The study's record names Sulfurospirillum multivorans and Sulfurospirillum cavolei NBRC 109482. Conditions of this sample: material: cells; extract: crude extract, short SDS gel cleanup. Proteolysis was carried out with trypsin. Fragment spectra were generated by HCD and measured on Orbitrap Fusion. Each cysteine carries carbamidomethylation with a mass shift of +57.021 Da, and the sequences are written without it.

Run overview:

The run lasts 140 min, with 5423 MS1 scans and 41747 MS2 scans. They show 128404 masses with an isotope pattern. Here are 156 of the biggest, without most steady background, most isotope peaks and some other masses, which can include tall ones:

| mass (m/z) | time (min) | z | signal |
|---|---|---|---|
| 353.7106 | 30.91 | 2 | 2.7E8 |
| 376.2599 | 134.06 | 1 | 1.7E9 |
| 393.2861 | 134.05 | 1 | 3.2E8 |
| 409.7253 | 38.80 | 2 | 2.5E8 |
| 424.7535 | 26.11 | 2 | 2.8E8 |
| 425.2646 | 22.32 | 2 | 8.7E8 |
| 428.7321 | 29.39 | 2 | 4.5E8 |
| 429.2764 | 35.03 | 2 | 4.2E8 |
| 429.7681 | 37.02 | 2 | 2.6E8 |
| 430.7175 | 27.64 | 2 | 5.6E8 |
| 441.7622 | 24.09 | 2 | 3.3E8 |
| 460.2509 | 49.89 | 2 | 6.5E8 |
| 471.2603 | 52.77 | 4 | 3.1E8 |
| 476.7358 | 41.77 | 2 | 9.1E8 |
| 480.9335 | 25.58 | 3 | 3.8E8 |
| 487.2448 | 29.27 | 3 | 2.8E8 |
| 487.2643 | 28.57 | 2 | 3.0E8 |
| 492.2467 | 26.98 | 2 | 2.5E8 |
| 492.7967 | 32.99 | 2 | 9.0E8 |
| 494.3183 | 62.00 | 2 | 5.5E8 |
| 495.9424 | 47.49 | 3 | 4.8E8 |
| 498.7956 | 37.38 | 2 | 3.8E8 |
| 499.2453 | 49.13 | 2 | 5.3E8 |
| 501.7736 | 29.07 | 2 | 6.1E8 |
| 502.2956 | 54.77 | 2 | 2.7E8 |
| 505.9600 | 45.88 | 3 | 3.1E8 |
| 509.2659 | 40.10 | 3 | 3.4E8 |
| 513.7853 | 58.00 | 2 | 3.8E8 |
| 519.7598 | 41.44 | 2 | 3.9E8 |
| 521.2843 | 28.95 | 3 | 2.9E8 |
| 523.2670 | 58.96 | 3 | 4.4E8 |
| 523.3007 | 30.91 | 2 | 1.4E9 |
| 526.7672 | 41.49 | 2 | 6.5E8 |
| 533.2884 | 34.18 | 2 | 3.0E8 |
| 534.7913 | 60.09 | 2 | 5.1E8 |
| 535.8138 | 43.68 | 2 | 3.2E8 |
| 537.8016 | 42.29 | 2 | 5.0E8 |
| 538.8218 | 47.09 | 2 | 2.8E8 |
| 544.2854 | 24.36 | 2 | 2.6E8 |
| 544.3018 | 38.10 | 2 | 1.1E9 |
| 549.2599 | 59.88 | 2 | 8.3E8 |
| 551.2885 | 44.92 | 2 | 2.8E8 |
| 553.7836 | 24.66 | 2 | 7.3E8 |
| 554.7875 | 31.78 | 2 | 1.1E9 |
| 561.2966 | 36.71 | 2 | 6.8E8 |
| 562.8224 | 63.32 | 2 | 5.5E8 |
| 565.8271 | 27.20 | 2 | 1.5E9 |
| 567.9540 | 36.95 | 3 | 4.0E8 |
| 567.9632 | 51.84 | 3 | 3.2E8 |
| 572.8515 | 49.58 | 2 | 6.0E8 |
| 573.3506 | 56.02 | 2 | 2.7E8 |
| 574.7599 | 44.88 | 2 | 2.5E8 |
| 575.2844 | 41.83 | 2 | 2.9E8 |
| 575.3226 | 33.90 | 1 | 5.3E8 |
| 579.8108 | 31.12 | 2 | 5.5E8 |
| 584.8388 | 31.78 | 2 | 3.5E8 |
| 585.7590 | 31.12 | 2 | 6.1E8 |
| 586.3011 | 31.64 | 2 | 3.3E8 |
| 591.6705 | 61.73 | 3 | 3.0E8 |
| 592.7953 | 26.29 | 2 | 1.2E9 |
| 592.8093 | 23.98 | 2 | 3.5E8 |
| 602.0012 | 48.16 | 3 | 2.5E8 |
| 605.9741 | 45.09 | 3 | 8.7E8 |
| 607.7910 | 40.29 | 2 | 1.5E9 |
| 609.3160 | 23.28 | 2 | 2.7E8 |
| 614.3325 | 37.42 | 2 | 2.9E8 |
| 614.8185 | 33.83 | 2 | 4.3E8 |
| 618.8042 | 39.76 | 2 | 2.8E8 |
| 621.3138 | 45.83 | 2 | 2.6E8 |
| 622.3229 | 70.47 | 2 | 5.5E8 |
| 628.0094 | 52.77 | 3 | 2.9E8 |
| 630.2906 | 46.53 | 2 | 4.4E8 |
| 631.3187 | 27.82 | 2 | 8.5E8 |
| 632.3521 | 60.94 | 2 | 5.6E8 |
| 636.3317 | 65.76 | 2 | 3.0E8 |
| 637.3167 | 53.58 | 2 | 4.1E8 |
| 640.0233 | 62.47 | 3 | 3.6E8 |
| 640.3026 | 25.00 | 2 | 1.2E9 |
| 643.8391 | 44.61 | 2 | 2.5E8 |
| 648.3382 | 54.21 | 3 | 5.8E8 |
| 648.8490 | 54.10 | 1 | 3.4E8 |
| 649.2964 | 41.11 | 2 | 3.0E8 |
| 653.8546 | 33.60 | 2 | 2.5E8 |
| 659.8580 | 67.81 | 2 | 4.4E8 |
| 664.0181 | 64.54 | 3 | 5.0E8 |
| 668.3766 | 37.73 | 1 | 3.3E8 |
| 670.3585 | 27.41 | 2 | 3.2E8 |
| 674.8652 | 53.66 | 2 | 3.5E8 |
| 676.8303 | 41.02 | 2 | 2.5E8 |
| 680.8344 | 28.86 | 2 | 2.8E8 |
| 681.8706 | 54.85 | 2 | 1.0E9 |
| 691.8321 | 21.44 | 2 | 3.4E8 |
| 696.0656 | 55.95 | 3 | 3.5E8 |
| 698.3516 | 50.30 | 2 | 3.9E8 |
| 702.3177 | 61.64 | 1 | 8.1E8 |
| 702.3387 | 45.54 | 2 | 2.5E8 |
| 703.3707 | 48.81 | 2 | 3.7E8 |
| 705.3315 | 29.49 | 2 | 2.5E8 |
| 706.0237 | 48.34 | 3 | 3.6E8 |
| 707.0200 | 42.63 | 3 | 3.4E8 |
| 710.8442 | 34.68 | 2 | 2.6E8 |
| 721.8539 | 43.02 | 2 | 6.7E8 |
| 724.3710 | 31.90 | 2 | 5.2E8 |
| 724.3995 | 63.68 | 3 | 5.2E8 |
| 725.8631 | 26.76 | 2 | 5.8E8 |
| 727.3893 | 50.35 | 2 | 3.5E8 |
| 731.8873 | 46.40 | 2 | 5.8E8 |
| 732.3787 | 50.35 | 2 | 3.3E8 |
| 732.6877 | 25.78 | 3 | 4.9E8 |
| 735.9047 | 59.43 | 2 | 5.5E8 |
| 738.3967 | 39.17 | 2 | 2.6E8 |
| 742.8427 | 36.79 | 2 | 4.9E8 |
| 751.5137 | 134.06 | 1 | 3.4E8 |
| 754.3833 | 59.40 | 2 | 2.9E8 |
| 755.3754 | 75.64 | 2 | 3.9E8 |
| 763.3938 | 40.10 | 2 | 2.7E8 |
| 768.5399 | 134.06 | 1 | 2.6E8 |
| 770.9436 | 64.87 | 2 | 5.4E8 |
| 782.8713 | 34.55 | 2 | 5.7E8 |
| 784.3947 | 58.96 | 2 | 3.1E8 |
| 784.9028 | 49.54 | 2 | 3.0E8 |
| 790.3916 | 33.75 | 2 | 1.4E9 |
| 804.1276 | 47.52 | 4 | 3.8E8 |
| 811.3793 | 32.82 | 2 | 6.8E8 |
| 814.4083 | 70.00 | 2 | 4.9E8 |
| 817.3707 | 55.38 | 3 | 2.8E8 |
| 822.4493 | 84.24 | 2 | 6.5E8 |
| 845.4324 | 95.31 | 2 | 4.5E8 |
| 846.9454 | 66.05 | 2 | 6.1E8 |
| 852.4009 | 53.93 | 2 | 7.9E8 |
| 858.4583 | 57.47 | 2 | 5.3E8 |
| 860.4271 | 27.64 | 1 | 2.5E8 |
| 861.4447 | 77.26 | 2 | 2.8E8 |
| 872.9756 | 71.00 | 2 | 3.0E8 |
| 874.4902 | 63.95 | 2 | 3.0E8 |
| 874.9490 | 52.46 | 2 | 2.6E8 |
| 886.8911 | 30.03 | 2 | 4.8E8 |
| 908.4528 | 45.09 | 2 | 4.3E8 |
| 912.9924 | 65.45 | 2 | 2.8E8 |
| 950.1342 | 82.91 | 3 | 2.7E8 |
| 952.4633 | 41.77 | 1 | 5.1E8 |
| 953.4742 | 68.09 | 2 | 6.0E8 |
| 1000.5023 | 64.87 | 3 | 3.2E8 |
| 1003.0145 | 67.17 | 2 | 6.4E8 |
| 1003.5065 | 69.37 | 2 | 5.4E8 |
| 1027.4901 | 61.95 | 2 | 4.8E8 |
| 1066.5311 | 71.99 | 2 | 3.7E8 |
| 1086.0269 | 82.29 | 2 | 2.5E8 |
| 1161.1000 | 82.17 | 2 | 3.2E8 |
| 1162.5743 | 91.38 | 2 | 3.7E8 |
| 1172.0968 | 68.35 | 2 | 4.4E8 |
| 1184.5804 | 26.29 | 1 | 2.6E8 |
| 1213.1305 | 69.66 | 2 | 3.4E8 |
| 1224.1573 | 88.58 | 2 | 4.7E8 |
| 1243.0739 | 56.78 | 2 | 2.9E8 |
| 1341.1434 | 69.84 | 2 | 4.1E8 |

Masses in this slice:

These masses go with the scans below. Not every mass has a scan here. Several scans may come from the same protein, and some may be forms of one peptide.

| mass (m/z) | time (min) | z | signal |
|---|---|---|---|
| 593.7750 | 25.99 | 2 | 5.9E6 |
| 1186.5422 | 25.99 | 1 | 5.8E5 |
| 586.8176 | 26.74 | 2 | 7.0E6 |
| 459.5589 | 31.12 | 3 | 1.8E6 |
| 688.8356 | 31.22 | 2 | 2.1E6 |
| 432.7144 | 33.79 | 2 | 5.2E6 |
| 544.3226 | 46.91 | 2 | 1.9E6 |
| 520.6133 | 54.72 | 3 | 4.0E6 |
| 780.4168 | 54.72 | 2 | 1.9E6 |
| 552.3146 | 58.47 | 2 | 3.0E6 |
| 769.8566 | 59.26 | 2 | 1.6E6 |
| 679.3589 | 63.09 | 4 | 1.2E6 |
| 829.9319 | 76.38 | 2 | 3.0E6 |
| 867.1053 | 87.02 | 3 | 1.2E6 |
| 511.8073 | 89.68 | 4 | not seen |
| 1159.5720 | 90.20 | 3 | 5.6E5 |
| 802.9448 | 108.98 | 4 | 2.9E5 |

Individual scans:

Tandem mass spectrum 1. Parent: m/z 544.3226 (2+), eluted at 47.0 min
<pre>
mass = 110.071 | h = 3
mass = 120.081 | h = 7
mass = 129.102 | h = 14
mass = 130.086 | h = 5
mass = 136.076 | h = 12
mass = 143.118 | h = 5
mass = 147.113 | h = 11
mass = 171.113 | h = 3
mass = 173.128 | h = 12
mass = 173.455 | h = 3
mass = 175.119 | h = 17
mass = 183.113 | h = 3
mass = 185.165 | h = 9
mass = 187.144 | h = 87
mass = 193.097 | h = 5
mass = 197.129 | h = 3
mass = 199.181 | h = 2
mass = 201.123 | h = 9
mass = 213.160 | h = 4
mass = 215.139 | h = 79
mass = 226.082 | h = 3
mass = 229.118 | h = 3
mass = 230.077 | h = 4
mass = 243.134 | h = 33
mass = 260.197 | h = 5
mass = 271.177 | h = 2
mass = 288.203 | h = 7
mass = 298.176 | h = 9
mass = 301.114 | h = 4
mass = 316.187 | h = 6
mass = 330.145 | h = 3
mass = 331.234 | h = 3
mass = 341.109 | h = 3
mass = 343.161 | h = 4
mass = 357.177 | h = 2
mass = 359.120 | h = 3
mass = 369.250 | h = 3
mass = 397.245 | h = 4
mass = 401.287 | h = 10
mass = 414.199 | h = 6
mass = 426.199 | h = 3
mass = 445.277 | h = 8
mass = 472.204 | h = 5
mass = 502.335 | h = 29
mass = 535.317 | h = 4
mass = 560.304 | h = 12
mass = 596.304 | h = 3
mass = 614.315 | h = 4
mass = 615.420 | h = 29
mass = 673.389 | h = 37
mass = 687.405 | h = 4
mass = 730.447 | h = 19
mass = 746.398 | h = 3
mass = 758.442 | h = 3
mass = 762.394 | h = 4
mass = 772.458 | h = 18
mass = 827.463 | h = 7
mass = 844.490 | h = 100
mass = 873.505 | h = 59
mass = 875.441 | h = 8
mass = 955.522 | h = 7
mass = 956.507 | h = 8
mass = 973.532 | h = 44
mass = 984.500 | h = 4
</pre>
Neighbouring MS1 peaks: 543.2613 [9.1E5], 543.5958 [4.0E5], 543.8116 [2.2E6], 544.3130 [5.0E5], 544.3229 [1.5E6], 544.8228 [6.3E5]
Fragment matches:
  147.11 y(1)
  260.20 y(2)
  331.23 y(3)
  445.28 y(4)
  560.30 y(5)
  673.39 y(6)
  772.46 y(7)
  873.51 y(8)
  215.14 b(2)
  316.19 b(3)
  129.10 y(1)-H2O
  130.09 y(1)-NH3
  197.13 b(2)-H2O
  298.18 b(3)-H2O
  397.25 b(4)-H2O
  187.14 a(2)
  535.32 p-H2O(2+)
  173.13 int. TV-CO
  183.11 int. TV-H2O
  185.17 int. VI-CO
  201.12 int. TV
  213.16 int. VI
  229.12 int. ID
  230.08 int. DN
  301.11 int. DNA
  343.16 int. IDN
  414.20 int. IDNA
Hits:
- TLTVIDNALK (confidence 0.99)

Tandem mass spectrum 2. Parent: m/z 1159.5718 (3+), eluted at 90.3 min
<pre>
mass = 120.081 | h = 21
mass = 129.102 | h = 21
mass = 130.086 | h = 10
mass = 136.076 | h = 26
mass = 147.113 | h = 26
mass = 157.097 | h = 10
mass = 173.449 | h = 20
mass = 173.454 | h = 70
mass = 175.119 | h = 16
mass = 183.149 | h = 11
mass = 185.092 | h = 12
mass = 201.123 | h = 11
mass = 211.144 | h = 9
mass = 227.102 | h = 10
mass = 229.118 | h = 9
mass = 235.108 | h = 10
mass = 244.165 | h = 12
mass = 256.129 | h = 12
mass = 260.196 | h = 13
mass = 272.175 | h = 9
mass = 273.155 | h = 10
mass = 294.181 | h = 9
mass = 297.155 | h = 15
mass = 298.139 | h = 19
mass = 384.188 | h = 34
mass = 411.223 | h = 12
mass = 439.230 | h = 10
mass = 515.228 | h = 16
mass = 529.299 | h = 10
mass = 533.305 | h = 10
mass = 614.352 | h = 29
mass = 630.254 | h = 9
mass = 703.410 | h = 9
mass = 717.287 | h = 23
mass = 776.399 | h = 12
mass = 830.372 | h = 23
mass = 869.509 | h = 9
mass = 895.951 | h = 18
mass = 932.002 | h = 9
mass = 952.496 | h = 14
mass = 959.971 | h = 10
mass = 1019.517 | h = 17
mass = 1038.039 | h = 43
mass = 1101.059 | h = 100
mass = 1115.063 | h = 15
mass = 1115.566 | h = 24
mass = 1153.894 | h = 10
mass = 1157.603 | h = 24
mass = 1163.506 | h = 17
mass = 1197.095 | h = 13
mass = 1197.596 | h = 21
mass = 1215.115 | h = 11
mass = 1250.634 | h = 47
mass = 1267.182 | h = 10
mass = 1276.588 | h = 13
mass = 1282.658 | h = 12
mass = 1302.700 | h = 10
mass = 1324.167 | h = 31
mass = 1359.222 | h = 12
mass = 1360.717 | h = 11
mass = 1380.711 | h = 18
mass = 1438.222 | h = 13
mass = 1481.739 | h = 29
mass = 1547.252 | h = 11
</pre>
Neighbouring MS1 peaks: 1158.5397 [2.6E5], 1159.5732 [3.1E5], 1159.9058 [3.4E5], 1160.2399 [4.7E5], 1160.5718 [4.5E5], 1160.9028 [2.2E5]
Fragment matches:
  147.11 y(1)
  260.20 y(2)
  776.40 y(6)
  1019.52 y(8)
  1360.72 y(11)
  895.95 y(15)(2+)
  952.50 y(16)(2+)
  1101.06 y(19)(2+)
  1157.60 y(20)(2+)
  1215.12 y(21)(2+)
  1250.63 y(22)(2+)
  1324.17 y(23)(2+)
  1380.71 y(24)(2+)
  1438.22 y(25)(2+)
  1481.74 y(26)(2+)
  1547.25 y(27)(2+)
  185.09 b(2)
  256.13 b(3)
  384.19 b(4)
  515.23 b(5)
  717.29 b(7)
  830.37 b(8)
  1163.51 b(11)
  1276.59 b(12)
  129.10 y(1)-H2O
  130.09 y(1)-NH3
  157.10 a(2)
  1153.89 p-NH3(3+)
  183.15 int. IP-CO
  201.12 int. IS
  211.14 int. IP
  227.10 int. PE
  229.12 int. DL
  297.16 int. PAQ
  298.14 int. PEA
  411.22 int. IPEA
  630.25 int. PAQMSD
  120.08 immonium F
Hits:
- SPAQMSDLFADIPEAISNTQEIVDKCNLEIK (confidence 0.99)

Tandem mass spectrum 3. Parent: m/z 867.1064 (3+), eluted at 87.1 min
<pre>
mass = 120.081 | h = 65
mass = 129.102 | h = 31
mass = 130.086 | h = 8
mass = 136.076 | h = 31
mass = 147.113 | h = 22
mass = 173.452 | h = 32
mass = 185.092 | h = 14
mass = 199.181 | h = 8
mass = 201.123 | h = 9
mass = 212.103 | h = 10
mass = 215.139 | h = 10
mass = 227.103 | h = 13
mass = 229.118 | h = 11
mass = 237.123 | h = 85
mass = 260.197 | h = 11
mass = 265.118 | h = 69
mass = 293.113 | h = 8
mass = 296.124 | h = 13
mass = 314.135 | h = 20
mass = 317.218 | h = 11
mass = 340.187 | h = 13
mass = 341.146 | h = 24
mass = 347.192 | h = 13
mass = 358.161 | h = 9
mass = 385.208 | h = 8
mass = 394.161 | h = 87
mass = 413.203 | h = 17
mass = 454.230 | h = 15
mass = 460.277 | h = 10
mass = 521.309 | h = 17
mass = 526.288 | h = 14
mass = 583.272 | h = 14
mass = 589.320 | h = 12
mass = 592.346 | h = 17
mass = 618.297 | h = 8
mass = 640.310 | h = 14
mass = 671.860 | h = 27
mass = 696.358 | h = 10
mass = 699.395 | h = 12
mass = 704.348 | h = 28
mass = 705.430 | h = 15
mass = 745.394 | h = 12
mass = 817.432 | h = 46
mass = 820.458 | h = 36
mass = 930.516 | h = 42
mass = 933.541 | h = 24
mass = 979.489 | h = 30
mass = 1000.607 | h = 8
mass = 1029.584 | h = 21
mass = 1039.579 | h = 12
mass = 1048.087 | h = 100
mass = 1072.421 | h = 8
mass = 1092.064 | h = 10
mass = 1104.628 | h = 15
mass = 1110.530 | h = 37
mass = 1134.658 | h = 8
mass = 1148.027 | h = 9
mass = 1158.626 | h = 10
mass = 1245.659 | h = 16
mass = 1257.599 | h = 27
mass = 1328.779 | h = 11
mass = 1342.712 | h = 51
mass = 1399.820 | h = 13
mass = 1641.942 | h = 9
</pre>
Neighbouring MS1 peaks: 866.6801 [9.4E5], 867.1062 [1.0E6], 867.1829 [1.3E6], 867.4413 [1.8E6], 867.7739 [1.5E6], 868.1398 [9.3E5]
Fragment matches: nothing assigned
Hits: unassigned
A peptide near this m/z would explain some peaks: TYEIPNEIELANTLEQKLELLK (3+, m/z 867.81): y(1) 147.11, y(2) 260.20, b(2) 265.12, b(3) 394.16, y(8) 1000.61, y(11) 1328.78, y(12) 1399.82, y(14) 1641.94

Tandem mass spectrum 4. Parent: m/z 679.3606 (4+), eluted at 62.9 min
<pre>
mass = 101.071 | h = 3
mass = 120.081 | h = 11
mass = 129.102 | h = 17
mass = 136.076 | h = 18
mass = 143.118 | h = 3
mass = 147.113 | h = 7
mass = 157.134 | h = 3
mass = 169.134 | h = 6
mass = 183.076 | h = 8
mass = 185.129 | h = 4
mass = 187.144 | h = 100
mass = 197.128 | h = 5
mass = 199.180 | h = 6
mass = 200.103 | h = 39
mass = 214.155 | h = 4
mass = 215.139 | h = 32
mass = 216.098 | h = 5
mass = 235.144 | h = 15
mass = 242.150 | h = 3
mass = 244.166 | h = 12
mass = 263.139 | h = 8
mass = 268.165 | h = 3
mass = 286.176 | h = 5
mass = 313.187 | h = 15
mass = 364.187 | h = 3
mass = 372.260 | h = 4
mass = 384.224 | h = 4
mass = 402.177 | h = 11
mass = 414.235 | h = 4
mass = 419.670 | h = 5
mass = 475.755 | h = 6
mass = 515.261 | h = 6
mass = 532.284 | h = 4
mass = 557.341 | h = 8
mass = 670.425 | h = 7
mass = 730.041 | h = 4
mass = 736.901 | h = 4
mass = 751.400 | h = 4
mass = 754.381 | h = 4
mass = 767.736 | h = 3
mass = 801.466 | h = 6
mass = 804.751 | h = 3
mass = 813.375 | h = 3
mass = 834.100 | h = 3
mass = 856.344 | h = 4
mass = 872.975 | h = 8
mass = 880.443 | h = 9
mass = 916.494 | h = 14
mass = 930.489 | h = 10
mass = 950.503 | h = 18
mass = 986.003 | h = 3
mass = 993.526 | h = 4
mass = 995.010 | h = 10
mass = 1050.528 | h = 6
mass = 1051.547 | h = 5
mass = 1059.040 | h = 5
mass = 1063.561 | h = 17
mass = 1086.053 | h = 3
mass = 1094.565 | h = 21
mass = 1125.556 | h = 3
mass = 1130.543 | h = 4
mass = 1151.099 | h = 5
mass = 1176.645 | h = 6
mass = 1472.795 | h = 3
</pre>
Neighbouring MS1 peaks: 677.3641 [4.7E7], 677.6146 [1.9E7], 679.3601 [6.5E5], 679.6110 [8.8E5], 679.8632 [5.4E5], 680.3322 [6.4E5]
Fragment matches:
  147.11 y(1)
  244.17 y(2)
  372.26 y(3)
  557.34 y(5)
  670.43 y(6)
  801.47 y(7)
  916.49 y(8)
  1063.56 y(9)
  532.28 y(9)(2+)
  1176.65 y(10)
  1472.80 y(13)
  736.90 y(13)(2+)
  872.98 y(16)(2+)
  930.49 y(17)(2+)
  995.01 y(18)(2+)
  1059.04 y(19)(2+)
  1094.57 y(20)(2+)
  730.04 y(20)(3+)
  1151.10 y(21)(2+)
  767.74 y(21)(3+)
  834.10 y(23)(3+)
  215.14 b(2)
  286.18 b(3)
  414.24 b(4)
  129.10 y(1)-H2O
  986.00 y(18)-H2O(2+)
  1050.53 y(19)-NH3(2+)
  1086.05 y(20)-NH3(2+)
  197.13 b(2)-H2O
  268.17 b(3)-H2O
  187.14 a(2)
  157.13 int. IA-CO
  185.13 int. IA
  200.10 int. AQ
  214.16 int. QI-CO
  242.15 int. QI
  313.19 int. IAQ
  384.22 int. AQIA
  101.07 immonium Q
  120.08 immonium F
Hits:
- TIAQIAQEN[+0.9840]GKSPAQIFDMINAKPK (confidence 0.98)

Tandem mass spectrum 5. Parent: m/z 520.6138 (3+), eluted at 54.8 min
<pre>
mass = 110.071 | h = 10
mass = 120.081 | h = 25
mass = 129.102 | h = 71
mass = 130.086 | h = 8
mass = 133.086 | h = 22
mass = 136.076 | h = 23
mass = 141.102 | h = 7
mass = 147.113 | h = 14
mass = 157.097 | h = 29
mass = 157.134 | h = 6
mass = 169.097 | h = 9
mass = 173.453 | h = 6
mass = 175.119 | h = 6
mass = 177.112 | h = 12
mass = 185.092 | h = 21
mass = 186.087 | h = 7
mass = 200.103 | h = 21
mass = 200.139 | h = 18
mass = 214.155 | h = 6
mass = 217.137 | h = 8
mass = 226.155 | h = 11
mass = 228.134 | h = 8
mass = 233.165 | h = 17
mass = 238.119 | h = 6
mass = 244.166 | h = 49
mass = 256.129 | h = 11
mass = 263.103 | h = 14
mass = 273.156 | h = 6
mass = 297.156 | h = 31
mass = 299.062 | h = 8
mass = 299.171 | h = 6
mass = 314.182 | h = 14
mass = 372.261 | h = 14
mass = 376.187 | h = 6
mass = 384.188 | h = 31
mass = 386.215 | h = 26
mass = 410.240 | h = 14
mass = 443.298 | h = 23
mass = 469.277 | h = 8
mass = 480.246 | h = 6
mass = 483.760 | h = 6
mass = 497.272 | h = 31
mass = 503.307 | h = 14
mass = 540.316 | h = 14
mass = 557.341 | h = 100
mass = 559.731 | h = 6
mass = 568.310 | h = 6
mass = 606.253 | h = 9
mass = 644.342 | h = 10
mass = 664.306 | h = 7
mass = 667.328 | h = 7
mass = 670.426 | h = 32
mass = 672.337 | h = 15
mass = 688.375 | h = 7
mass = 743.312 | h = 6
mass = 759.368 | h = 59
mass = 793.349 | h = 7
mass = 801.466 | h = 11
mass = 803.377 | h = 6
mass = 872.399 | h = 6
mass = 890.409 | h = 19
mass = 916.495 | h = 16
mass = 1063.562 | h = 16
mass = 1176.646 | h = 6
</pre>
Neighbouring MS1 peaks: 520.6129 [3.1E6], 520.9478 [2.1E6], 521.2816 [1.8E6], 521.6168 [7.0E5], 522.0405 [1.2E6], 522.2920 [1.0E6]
Against scan 4, the neutral mass is about 1154.59 Da lighter. The peaks in common include that scan's y(2), y(3), y(5), y(6), y(7), y(8), y(9) and y(10).
Fragment matches:
  147.11 y(1)
  244.17 y(2)
  372.26 y(3)
  443.30 y(4)
  557.34 y(5)
  670.43 y(6)
  801.47 y(7)
  916.50 y(8)
  1063.56 y(9)
  1176.65 y(10)
  688.38 y(12)(2+)
  185.09 b(2)
  256.13 b(3)
  384.19 b(4)
  497.27 b(5)
  644.34 b(6)
  759.37 b(7)
  890.41 b(8)
  129.10 y(1)-H2O
  130.09 y(1)-NH3
  226.16 y(2)-H2O
  540.32 y(5)-NH3
  238.12 b(3)-H2O
  480.25 b(5)-NH3
  872.40 b(8)-H2O
  157.10 a(2)
  228.13 a(3)
  469.28 a(5)
  141.10 int. PA-CO
  169.10 int. PA
  186.09 int. NA
  200.10 int. AQ
  200.14 int. AK
  263.10 int. FD
  297.16 int. PAQ
  299.17 int. INA
  314.18 int. NAK
  376.19 int. IFD
  410.24 int. PAQI
  672.34 int. PAQIFD
  120.08 immonium F
Hits:
- SPAQIFDMINAKPK (confidence 0.98)

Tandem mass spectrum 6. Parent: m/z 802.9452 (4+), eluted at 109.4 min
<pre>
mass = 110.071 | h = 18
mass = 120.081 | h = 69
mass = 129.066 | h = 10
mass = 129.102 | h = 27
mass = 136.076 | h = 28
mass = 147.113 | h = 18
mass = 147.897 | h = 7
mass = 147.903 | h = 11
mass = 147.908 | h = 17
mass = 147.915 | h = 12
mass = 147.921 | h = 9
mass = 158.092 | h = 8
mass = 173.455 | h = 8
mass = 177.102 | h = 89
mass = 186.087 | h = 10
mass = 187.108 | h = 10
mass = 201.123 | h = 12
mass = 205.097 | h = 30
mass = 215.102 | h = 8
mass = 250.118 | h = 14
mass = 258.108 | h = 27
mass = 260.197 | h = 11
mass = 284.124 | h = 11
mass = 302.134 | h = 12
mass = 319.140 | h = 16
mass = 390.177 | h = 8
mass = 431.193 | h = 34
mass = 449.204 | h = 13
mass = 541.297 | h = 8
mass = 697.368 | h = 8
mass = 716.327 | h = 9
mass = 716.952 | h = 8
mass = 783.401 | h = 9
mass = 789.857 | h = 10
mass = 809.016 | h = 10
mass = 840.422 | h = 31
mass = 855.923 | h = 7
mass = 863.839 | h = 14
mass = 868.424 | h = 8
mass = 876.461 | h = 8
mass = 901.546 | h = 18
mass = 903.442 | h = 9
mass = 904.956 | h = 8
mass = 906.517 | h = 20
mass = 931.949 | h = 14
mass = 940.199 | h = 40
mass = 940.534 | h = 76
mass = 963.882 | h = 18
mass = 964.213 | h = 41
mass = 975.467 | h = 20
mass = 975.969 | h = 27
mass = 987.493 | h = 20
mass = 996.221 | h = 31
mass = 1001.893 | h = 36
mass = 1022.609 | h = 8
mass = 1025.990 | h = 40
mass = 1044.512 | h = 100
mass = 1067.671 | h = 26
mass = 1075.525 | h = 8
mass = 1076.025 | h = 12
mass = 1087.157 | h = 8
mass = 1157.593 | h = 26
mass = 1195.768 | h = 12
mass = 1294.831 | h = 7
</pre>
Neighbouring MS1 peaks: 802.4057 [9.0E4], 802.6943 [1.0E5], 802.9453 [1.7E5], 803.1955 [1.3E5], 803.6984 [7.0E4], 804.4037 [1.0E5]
Fragment matches:
  147.11 y(1)
  260.20 y(2)
  1067.67 y(9)
  1195.77 y(10)
  1294.83 y(11)
  901.55 y(16)(2+)
  1022.61 y(18)(2+)
  906.52 y(24)(3+)
  940.20 y(25)(3+)
  963.88 y(26)(3+)
  1001.89 y(27)(3+)
  205.10 b(2)
  319.14 b(3)
  390.18 b(4)
  129.10 y(1)-H2O
  177.10 a(2)
  258.11 int. ADA
  284.12 int. ATE-H2O
  302.13 int. ATE
  110.07 immonium H
  120.08 immonium F
  940.53 y(25)(3+) M+1
  964.21 y(26)(3+) M+1
Hits:
- GFNATEDSTLKEIADALHVKPIELLELLK via the M+1 peak (confidence 0.90)

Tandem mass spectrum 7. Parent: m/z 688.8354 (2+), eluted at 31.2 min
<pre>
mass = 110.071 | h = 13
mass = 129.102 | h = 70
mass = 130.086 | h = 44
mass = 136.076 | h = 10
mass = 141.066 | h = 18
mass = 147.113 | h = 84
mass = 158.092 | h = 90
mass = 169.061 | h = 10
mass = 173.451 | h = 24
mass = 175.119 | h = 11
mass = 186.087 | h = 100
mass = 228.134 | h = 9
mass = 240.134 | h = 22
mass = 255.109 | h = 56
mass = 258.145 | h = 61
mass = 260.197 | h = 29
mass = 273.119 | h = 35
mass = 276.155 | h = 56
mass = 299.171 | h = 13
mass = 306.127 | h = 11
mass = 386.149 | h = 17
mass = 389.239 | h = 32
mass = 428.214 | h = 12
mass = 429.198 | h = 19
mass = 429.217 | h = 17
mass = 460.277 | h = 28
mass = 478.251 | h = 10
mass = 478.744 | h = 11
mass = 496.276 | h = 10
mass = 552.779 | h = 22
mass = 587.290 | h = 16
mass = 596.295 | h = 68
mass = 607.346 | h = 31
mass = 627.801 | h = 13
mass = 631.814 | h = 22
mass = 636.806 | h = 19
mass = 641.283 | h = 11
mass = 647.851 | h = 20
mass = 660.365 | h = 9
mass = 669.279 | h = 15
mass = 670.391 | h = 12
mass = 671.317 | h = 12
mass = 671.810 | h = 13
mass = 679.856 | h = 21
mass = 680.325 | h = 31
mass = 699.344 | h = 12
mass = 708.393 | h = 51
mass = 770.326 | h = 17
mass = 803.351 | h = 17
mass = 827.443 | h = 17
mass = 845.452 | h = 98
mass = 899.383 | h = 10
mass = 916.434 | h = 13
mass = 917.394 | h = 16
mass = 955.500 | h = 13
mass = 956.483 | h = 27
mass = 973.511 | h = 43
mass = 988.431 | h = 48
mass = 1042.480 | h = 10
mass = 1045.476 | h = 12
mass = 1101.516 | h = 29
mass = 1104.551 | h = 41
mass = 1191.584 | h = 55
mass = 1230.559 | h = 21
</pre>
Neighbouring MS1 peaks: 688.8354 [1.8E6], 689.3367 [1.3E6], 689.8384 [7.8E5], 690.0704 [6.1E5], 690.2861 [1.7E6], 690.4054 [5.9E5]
Fragment matches:
  147.11 y(1)
  276.16 y(2)
  389.24 y(3)
  460.28 y(4)
  607.35 y(5)
  708.39 y(6)
  845.45 y(7)
  973.51 y(8)
  1104.55 y(9)
  552.78 y(9)(2+)
  1191.58 y(10)
  596.30 y(10)(2+)
  631.81 y(11)(2+)
  186.09 b(2)
  273.12 b(3)
  669.28 b(6)
  770.33 b(7)
  917.39 b(8)
  988.43 b(9)
  1101.52 b(10)
  1230.56 b(11)
  129.10 y(1)-H2O
  130.09 y(1)-NH3
  258.15 y(2)-H2O
  827.44 y(7)-H2O
  955.50 y(8)-H2O
  956.48 y(8)-NH3
  478.25 y(8)-H2O(2+)
  478.74 y(8)-NH3(2+)
  587.29 y(10)-H2O(2+)
  169.06 b(2)-NH3
  255.11 b(3)-H2O
  386.15 b(4)-H2O
  899.38 b(8)-H2O
  158.09 a(2)
  641.28 a(6)
  680.33 p-NH3(2+)
  110.07 immonium H
Hits:
- NASMQHTFALEK (confidence 0.99)

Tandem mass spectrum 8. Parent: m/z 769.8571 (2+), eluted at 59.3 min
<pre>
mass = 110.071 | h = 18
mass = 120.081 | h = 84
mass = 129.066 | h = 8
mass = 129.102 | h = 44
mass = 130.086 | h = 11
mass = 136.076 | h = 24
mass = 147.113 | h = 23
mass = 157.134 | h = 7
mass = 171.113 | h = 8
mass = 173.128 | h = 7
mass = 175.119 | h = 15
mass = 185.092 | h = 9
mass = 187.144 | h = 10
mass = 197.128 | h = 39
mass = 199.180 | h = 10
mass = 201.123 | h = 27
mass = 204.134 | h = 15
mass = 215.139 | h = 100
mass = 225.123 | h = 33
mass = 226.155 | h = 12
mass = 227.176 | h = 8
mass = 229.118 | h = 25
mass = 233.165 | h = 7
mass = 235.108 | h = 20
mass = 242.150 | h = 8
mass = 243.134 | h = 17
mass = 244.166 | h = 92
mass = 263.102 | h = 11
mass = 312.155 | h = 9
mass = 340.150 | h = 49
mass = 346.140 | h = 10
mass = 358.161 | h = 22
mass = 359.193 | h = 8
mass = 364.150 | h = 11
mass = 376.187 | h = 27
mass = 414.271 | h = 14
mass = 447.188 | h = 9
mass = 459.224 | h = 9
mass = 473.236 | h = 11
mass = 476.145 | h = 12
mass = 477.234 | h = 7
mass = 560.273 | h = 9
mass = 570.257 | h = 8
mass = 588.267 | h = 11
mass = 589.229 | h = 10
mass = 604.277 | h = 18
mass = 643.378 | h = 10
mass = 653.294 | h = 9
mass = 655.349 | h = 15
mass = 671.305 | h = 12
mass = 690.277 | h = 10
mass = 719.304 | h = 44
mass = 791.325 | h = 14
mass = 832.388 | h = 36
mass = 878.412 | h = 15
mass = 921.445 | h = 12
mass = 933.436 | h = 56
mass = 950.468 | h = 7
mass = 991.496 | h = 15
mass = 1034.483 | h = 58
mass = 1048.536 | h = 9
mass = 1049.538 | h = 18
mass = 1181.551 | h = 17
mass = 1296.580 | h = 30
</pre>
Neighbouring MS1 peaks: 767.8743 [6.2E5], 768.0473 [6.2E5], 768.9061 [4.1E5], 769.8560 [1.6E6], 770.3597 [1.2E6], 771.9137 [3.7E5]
Fragment matches:
  147.11 y(1)
  244.17 y(2)
  359.19 y(3)
  473.24 y(4)
  604.28 y(5)
  719.30 y(6)
  832.39 y(7)
  933.44 y(8)
  1034.48 y(9)
  1181.55 y(10)
  1296.58 y(11)
  243.13 b(2)
  358.16 b(3)
  129.10 y(1)-H2O
  130.09 y(1)-NH3
  226.16 y(2)-H2O
  225.12 b(2)-H2O
  340.15 b(3)-H2O
  588.27 b(5)-H2O
  215.14 a(2)
  201.12 int. ID-CO
  229.12 int. ID
  235.11 int. DF-CO
  263.10 int. DF
  346.14 int. DFT-H2O
  364.15 int. DFT
  376.19 int. IDF
  476.15 int. DMND
  477.23 int. IDFT
  120.08 immonium F
Hits:
- EIDFTTIDMNDPK (confidence 0.99)

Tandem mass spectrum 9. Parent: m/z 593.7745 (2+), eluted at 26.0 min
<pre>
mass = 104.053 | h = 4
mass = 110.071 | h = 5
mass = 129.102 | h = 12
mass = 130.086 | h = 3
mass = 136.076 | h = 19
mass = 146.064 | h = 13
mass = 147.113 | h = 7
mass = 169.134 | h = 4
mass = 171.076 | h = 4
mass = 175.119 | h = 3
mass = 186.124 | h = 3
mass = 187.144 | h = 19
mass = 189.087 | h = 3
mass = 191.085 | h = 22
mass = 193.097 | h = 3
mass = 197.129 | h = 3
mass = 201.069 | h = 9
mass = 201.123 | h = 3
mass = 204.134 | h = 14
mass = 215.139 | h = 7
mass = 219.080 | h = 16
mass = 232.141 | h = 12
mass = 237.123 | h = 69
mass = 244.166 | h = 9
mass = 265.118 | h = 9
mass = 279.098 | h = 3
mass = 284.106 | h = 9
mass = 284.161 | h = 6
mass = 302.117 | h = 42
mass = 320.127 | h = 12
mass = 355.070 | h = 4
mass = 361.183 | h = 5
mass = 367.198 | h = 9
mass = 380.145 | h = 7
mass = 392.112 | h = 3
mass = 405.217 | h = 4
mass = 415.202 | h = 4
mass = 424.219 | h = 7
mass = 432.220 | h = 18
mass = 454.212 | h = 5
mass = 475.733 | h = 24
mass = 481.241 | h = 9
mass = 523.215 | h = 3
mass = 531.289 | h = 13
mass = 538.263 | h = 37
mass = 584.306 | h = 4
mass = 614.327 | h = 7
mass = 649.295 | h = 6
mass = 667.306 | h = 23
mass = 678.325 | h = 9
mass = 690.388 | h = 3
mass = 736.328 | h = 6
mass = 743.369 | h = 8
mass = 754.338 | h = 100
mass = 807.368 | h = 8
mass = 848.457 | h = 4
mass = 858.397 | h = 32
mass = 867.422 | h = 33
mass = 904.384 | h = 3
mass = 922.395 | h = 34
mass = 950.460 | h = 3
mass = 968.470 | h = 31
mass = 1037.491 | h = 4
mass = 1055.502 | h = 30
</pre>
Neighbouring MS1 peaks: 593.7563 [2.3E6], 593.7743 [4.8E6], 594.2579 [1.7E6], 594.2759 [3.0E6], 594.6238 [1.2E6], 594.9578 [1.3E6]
Fragment matches:
  147.11 y(1)
  204.13 y(2)
  367.20 y(3)
  424.22 y(4)
  481.24 y(5)
  538.26 y(6)
  667.31 y(7)
  754.34 y(8)
  867.42 y(9)
  968.47 y(10)
  1055.50 y(11)
  219.08 b(2)
  320.13 b(3)
  129.10 y(1)-H2O
  130.09 y(1)-NH3
  186.12 y(2)-H2O
  736.33 y(8)-H2O
  950.46 y(10)-H2O
  475.73 y(10)-H2O(2+)
  1037.49 y(11)-H2O
  201.07 b(2)-H2O
  302.12 b(3)-H2O
  415.20 b(4)-H2O
  191.09 a(2)
  171.08 int. ST-H2O
  187.14 int. TL-CO
  189.09 int. ST
  197.13 int. TL-H2O
  201.12 int. LS
  215.14 int. TL
  104.05 immonium M
  136.08 immonium Y
Hits:
- MSTLSEGGGYGK (confidence 0.99)
Probably co-isolated: TYDEM[+15.9949]VAEGR (2+, m/z 593.76): y(1) 175.12, y(2) 232.14, b(2) 265.12, y(3) 361.18, b(3) 380.15, y(4) 432.22, y(5) 531.29, y(6) 678.33, y(7) 807.37, y(8) 922.40

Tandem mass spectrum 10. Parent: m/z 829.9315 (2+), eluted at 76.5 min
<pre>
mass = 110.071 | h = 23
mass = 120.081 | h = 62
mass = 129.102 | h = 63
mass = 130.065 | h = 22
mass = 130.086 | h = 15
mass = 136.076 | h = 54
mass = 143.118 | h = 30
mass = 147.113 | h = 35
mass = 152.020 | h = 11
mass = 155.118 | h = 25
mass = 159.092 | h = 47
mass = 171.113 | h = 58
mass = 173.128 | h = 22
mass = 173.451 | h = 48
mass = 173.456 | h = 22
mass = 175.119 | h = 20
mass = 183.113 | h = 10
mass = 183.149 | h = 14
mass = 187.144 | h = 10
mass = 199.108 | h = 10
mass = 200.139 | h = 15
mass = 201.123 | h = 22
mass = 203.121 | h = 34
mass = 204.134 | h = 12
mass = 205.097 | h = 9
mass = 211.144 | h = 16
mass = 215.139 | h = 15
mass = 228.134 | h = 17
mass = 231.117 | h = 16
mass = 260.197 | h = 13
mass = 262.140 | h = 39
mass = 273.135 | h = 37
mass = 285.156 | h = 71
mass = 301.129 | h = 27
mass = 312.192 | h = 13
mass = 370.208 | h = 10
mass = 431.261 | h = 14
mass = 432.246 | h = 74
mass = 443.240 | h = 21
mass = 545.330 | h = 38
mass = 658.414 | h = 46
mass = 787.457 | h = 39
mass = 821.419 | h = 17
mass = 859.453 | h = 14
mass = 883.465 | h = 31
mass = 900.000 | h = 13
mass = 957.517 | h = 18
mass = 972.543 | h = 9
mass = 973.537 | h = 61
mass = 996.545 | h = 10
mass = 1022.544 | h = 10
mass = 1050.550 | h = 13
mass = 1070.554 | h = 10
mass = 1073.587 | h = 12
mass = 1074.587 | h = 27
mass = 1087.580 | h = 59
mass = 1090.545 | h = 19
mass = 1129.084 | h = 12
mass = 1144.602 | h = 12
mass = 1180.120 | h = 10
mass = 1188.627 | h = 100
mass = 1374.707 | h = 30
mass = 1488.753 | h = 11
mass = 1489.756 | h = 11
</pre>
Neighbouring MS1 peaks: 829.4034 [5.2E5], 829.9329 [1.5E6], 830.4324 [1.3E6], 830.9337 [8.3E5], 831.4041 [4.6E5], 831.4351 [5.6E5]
Fragment matches:
  147.11 y(1)
  262.14 y(2)
  432.25 y(4)
  545.33 y(5)
  658.41 y(6)
  787.46 y(7)
  973.54 y(8)
  1087.58 y(9)
  1188.63 y(10)
  1374.71 y(11)
  1488.75 y(12)
  171.11 b(2)
  285.16 b(3)
  129.10 y(1)-H2O
  130.09 y(1)-NH3
  1070.55 y(9)-NH3
  143.12 a(2)
  821.42 p-NH3(2+)
  273.14 int. NW-CO
  301.13 int. NW
  159.09 immonium W
  1489.76 y(12) M+1
Hits:
- VANWTNWELLGLDK (confidence 0.99)

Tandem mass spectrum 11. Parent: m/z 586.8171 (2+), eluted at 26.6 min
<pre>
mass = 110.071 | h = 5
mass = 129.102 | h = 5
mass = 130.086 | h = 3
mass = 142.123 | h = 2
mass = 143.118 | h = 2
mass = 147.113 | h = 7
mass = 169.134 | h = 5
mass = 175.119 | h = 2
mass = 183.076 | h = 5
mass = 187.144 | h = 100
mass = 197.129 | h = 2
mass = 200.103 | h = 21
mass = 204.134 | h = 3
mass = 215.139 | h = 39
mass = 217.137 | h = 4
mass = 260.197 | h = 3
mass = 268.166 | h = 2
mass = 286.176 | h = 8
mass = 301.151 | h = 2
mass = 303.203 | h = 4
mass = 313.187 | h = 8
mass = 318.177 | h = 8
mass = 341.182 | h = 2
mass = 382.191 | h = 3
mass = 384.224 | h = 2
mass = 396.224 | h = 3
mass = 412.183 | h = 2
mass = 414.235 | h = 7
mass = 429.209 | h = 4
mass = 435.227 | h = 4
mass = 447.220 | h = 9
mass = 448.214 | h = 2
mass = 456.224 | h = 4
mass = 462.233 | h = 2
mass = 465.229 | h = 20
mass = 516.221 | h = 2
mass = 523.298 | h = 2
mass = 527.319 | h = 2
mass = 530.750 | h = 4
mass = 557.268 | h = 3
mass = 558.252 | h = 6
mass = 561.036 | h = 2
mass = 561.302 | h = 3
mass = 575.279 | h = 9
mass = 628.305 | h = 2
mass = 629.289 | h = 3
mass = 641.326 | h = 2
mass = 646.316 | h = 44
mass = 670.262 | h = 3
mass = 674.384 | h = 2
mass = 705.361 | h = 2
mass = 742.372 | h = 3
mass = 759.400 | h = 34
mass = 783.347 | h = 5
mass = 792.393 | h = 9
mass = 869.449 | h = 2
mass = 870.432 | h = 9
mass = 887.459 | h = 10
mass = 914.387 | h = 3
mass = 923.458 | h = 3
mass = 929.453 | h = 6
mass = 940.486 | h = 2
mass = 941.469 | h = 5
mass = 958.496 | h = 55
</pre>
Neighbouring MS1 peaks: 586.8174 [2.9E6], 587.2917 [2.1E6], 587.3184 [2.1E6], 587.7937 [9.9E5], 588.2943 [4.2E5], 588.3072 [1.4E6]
Compared with scan 4, the neutral mass is about 1541.79 Da lighter. Shared peaks include that scan's b(2), b(3), b(4) and y(1).
Fragment matches:
  147.11 y(1)
  204.13 y(2)
  318.18 y(3)
  447.22 y(4)
  575.28 y(5)
  646.32 y(6)
  759.40 y(7)
  887.46 y(8)
  958.50 y(9)
  215.14 b(2)
  286.18 b(3)
  414.24 b(4)
  527.32 b(5)
  129.10 y(1)-H2O
  130.09 y(1)-NH3
  301.15 y(3)-NH3
  429.21 y(4)-H2O
  557.27 y(5)-H2O
  558.25 y(5)-NH3
  628.31 y(6)-H2O
  629.29 y(6)-NH3
  742.37 y(7)-NH3
  869.45 y(8)-H2O
  870.43 y(8)-NH3
  435.23 y(8)-H2O(2+)
  940.49 y(9)-H2O
  941.47 y(9)-NH3
  197.13 b(2)-H2O
  268.17 b(3)-H2O
  396.22 b(4)-H2O
  187.14 a(2)
  200.10 int. AQ
  313.19 int. IAQ
  384.22 int. AQIA
Hits:
- TIAQIAQENGK (confidence 0.99)
Probably co-isolated: LMHSNEAMLK (2+, m/z 587.29): y(2) 260.20, b(3) 382.19, y(6) 705.36, b(7) 783.35, y(7) 792.39, b(8) 914.39, y(8) 929.45

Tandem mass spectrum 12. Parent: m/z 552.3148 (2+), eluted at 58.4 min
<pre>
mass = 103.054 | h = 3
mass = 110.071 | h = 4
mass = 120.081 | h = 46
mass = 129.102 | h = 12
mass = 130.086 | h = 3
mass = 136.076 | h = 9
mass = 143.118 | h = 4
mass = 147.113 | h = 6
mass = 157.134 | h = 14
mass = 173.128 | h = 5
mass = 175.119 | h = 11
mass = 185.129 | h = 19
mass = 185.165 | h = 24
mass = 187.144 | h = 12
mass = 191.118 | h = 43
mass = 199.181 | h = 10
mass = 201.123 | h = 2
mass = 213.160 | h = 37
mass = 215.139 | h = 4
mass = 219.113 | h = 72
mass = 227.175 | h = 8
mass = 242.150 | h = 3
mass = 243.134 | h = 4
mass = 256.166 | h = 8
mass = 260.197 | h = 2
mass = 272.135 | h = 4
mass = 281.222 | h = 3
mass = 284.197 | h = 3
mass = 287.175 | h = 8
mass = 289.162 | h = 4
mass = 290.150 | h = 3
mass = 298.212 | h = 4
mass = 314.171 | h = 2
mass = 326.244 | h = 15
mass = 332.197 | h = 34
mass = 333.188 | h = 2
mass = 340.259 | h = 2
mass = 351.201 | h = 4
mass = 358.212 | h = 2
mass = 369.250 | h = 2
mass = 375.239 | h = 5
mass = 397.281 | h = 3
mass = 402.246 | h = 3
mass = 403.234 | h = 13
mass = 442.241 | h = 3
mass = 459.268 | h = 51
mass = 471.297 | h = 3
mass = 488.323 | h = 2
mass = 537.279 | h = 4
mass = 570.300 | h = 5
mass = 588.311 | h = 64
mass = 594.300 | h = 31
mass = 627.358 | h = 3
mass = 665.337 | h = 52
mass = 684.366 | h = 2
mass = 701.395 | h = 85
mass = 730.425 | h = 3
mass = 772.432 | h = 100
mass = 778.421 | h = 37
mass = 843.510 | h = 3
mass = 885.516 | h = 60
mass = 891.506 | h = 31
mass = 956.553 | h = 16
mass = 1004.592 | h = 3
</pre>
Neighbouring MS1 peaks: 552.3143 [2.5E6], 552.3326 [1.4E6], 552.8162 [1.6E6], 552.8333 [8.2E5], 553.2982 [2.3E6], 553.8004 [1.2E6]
Fragment matches:
  175.12 y(1)
  289.16 y(2)
  402.25 y(3)
  459.27 y(4)
  588.31 y(5)
  701.40 y(6)
  351.20 y(6)(2+)
  772.43 y(7)
  885.52 y(8)
  956.55 y(9)
  219.11 b(2)
  332.20 b(3)
  403.23 b(4)
  272.14 y(2)-NH3
  442.24 y(4)-NH3
  570.30 y(5)-H2O
  684.37 b(7)-H2O
  191.12 a(2)
  375.24 a(4)
  157.13 int. AL-CO
  185.13 int. AL
  215.14 int. LE-CO
  243.13 int. LE
  256.17 int. ALA
  298.21 int. LAL
  314.17 int. ALE
  369.25 int. ALAL
  120.08 immonium F
Hits:
- FALALEGLNR (confidence 0.99)
Probably co-isolated: VLLLAGGFGTR (2+, m/z 552.33): b(2) 213.16, b(3) 326.24, y(3) 333.19, y(5) 537.28, y(6) 594.30, y(7) 665.34, y(8) 778.42, y(9) 891.51, y(10) 1004.59

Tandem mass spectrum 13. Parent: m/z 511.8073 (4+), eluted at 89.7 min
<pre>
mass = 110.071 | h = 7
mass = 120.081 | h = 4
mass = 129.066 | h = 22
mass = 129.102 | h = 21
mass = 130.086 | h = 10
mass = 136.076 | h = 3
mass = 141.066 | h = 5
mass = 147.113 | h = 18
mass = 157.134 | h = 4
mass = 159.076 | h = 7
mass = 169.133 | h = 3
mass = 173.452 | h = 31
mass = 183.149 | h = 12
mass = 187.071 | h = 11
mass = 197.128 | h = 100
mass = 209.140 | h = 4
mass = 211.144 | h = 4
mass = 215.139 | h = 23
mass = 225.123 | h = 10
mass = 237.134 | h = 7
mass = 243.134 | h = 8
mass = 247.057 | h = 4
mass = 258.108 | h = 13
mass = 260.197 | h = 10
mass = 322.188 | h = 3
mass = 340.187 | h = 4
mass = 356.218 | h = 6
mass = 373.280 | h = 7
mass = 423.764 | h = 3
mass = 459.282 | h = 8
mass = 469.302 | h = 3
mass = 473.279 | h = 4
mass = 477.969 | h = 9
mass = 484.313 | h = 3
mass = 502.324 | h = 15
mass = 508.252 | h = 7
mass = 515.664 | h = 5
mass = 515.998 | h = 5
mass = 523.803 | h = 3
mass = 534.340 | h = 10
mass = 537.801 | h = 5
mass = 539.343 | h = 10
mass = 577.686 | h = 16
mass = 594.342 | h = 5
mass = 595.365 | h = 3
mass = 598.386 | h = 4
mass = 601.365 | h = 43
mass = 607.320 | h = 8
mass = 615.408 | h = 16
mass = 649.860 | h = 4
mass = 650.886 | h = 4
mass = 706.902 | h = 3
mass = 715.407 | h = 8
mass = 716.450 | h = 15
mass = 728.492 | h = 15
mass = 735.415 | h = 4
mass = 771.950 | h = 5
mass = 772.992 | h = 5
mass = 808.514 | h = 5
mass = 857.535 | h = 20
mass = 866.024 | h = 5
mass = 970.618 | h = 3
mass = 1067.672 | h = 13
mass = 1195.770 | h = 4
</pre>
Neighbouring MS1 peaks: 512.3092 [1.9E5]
Fragment matches:
  147.11 y(1)
  260.20 y(2)
  373.28 y(3)
  502.32 y(4)
  615.41 y(5)
  728.49 y(6)
  857.54 y(7)
  970.62 y(8)
  1067.67 y(9)
  534.34 y(9)(2+)
  1195.77 y(10)
  598.39 y(10)(2+)
  716.45 y(12)(2+)
  477.97 y(12)(3+)
  772.99 y(13)(2+)
  515.66 y(13)(3+)
  808.51 y(14)(2+)
  539.34 y(14)(3+)
  866.02 y(15)(2+)
  577.69 y(15)(3+)
  601.37 y(16)(3+)
  243.13 b(2)
  537.80 b(10)(2+)
  594.34 b(11)(2+)
  715.41 b(13)(2+)
  771.95 b(14)(2+)
  129.10 y(1)-H2O
  130.09 y(1)-NH3
  484.31 y(4)-H2O
  225.12 b(2)-H2O
  649.86 b(12)-H2O(2+)
  215.14 a(2)
  159.08 int. AD-CO
  183.15 int. PI-CO
  187.07 int. AD
  209.14 int. HV-CO
  211.14 int. PI
  237.13 int. HV
  258.11 int. ADA
  322.19 int. ALH
  340.19 int. PIE
  356.22 int. IEL
  469.30 int. IELL
  110.07 immonium H
  516.00 y(13)(3+) M+1
Hits:
- EIADALHVKPIELLELLK (confidence 0.99)

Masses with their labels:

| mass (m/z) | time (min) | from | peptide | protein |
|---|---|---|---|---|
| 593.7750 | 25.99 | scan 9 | MSTLSEGGGYGK | Flavinylation-associated cytochrome domain-containing protein (A0AA86DX70) |
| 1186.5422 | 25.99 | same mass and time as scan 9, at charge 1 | MSTLSEGGGYGK | Flavinylation-associated cytochrome domain-containing protein (A0AA86DX70) |
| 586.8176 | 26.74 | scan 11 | TIAQIAQENGK | Flavinylation-associated cytochrome domain-containing protein (A0AA86DX70) |
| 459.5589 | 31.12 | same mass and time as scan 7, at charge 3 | NASMQHTFALEK | Flavinylation-associated cytochrome domain-containing protein (A0AA86DX70) |
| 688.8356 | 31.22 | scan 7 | NASMQHTFALEK | Flavinylation-associated cytochrome domain-containing protein (A0AA86DX70) |
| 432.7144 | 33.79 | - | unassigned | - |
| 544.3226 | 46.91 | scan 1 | TLTVIDNALK | dnaE |
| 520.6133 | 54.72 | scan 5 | SPAQIFDMINAKPK | Flavinylation-associated cytochrome domain-containing protein (A0AA86DX70) |
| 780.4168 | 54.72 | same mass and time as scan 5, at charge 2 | SPAQIFDMINAKPK | Flavinylation-associated cytochrome domain-containing protein (A0AA86DX70) |
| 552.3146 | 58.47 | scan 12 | FALALEGLNR | dnaE |
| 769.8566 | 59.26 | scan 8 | EIDFTTIDMNDPK | dnaE |
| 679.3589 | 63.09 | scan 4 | TIAQIAQEN[+0.9840]GKSPAQIFDMINAKPK | Flavinylation-associated cytochrome domain-containing protein (A0AA86DX70) |
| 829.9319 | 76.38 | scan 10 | VANWTNWELLGLDK | Flavinylation-associated cytochrome domain-containing protein (A0AA86DX70) |
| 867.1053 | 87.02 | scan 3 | unassigned | - |
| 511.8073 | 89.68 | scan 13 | EIADALHVKPIELLELLK | Flavinylation-associated cytochrome domain-containing protein (A0AA86DX70) |
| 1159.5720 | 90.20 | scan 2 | SPAQMSDLFADIPEAISNTQEIVDKCNLEIK | dnaE |
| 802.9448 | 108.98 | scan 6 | GFNATEDSTLKEIADALHVKPIELLELLK via the M+1 peak | Flavinylation-associated cytochrome domain-containing protein (A0AA86DX70) |

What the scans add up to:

- Scans 1, 2, 8 and 12: 4 peptides of DNA polymerase III subunit alpha (dnaE, A0AA86AMB4). These scans cover residues 256-286, 527-536, 591-600 and 609-621 of its 1182 residues.
- Scans 4, 5, 6, 7, 9, 10, 11 and 13: 8 peptides of Flavinylation-associated cytochrome domain-containing protein (SMUL_0391, A0AA86DX70). These scans cover residues 34-47, 177-213, 218-229 and 238-266 of its 274 residues.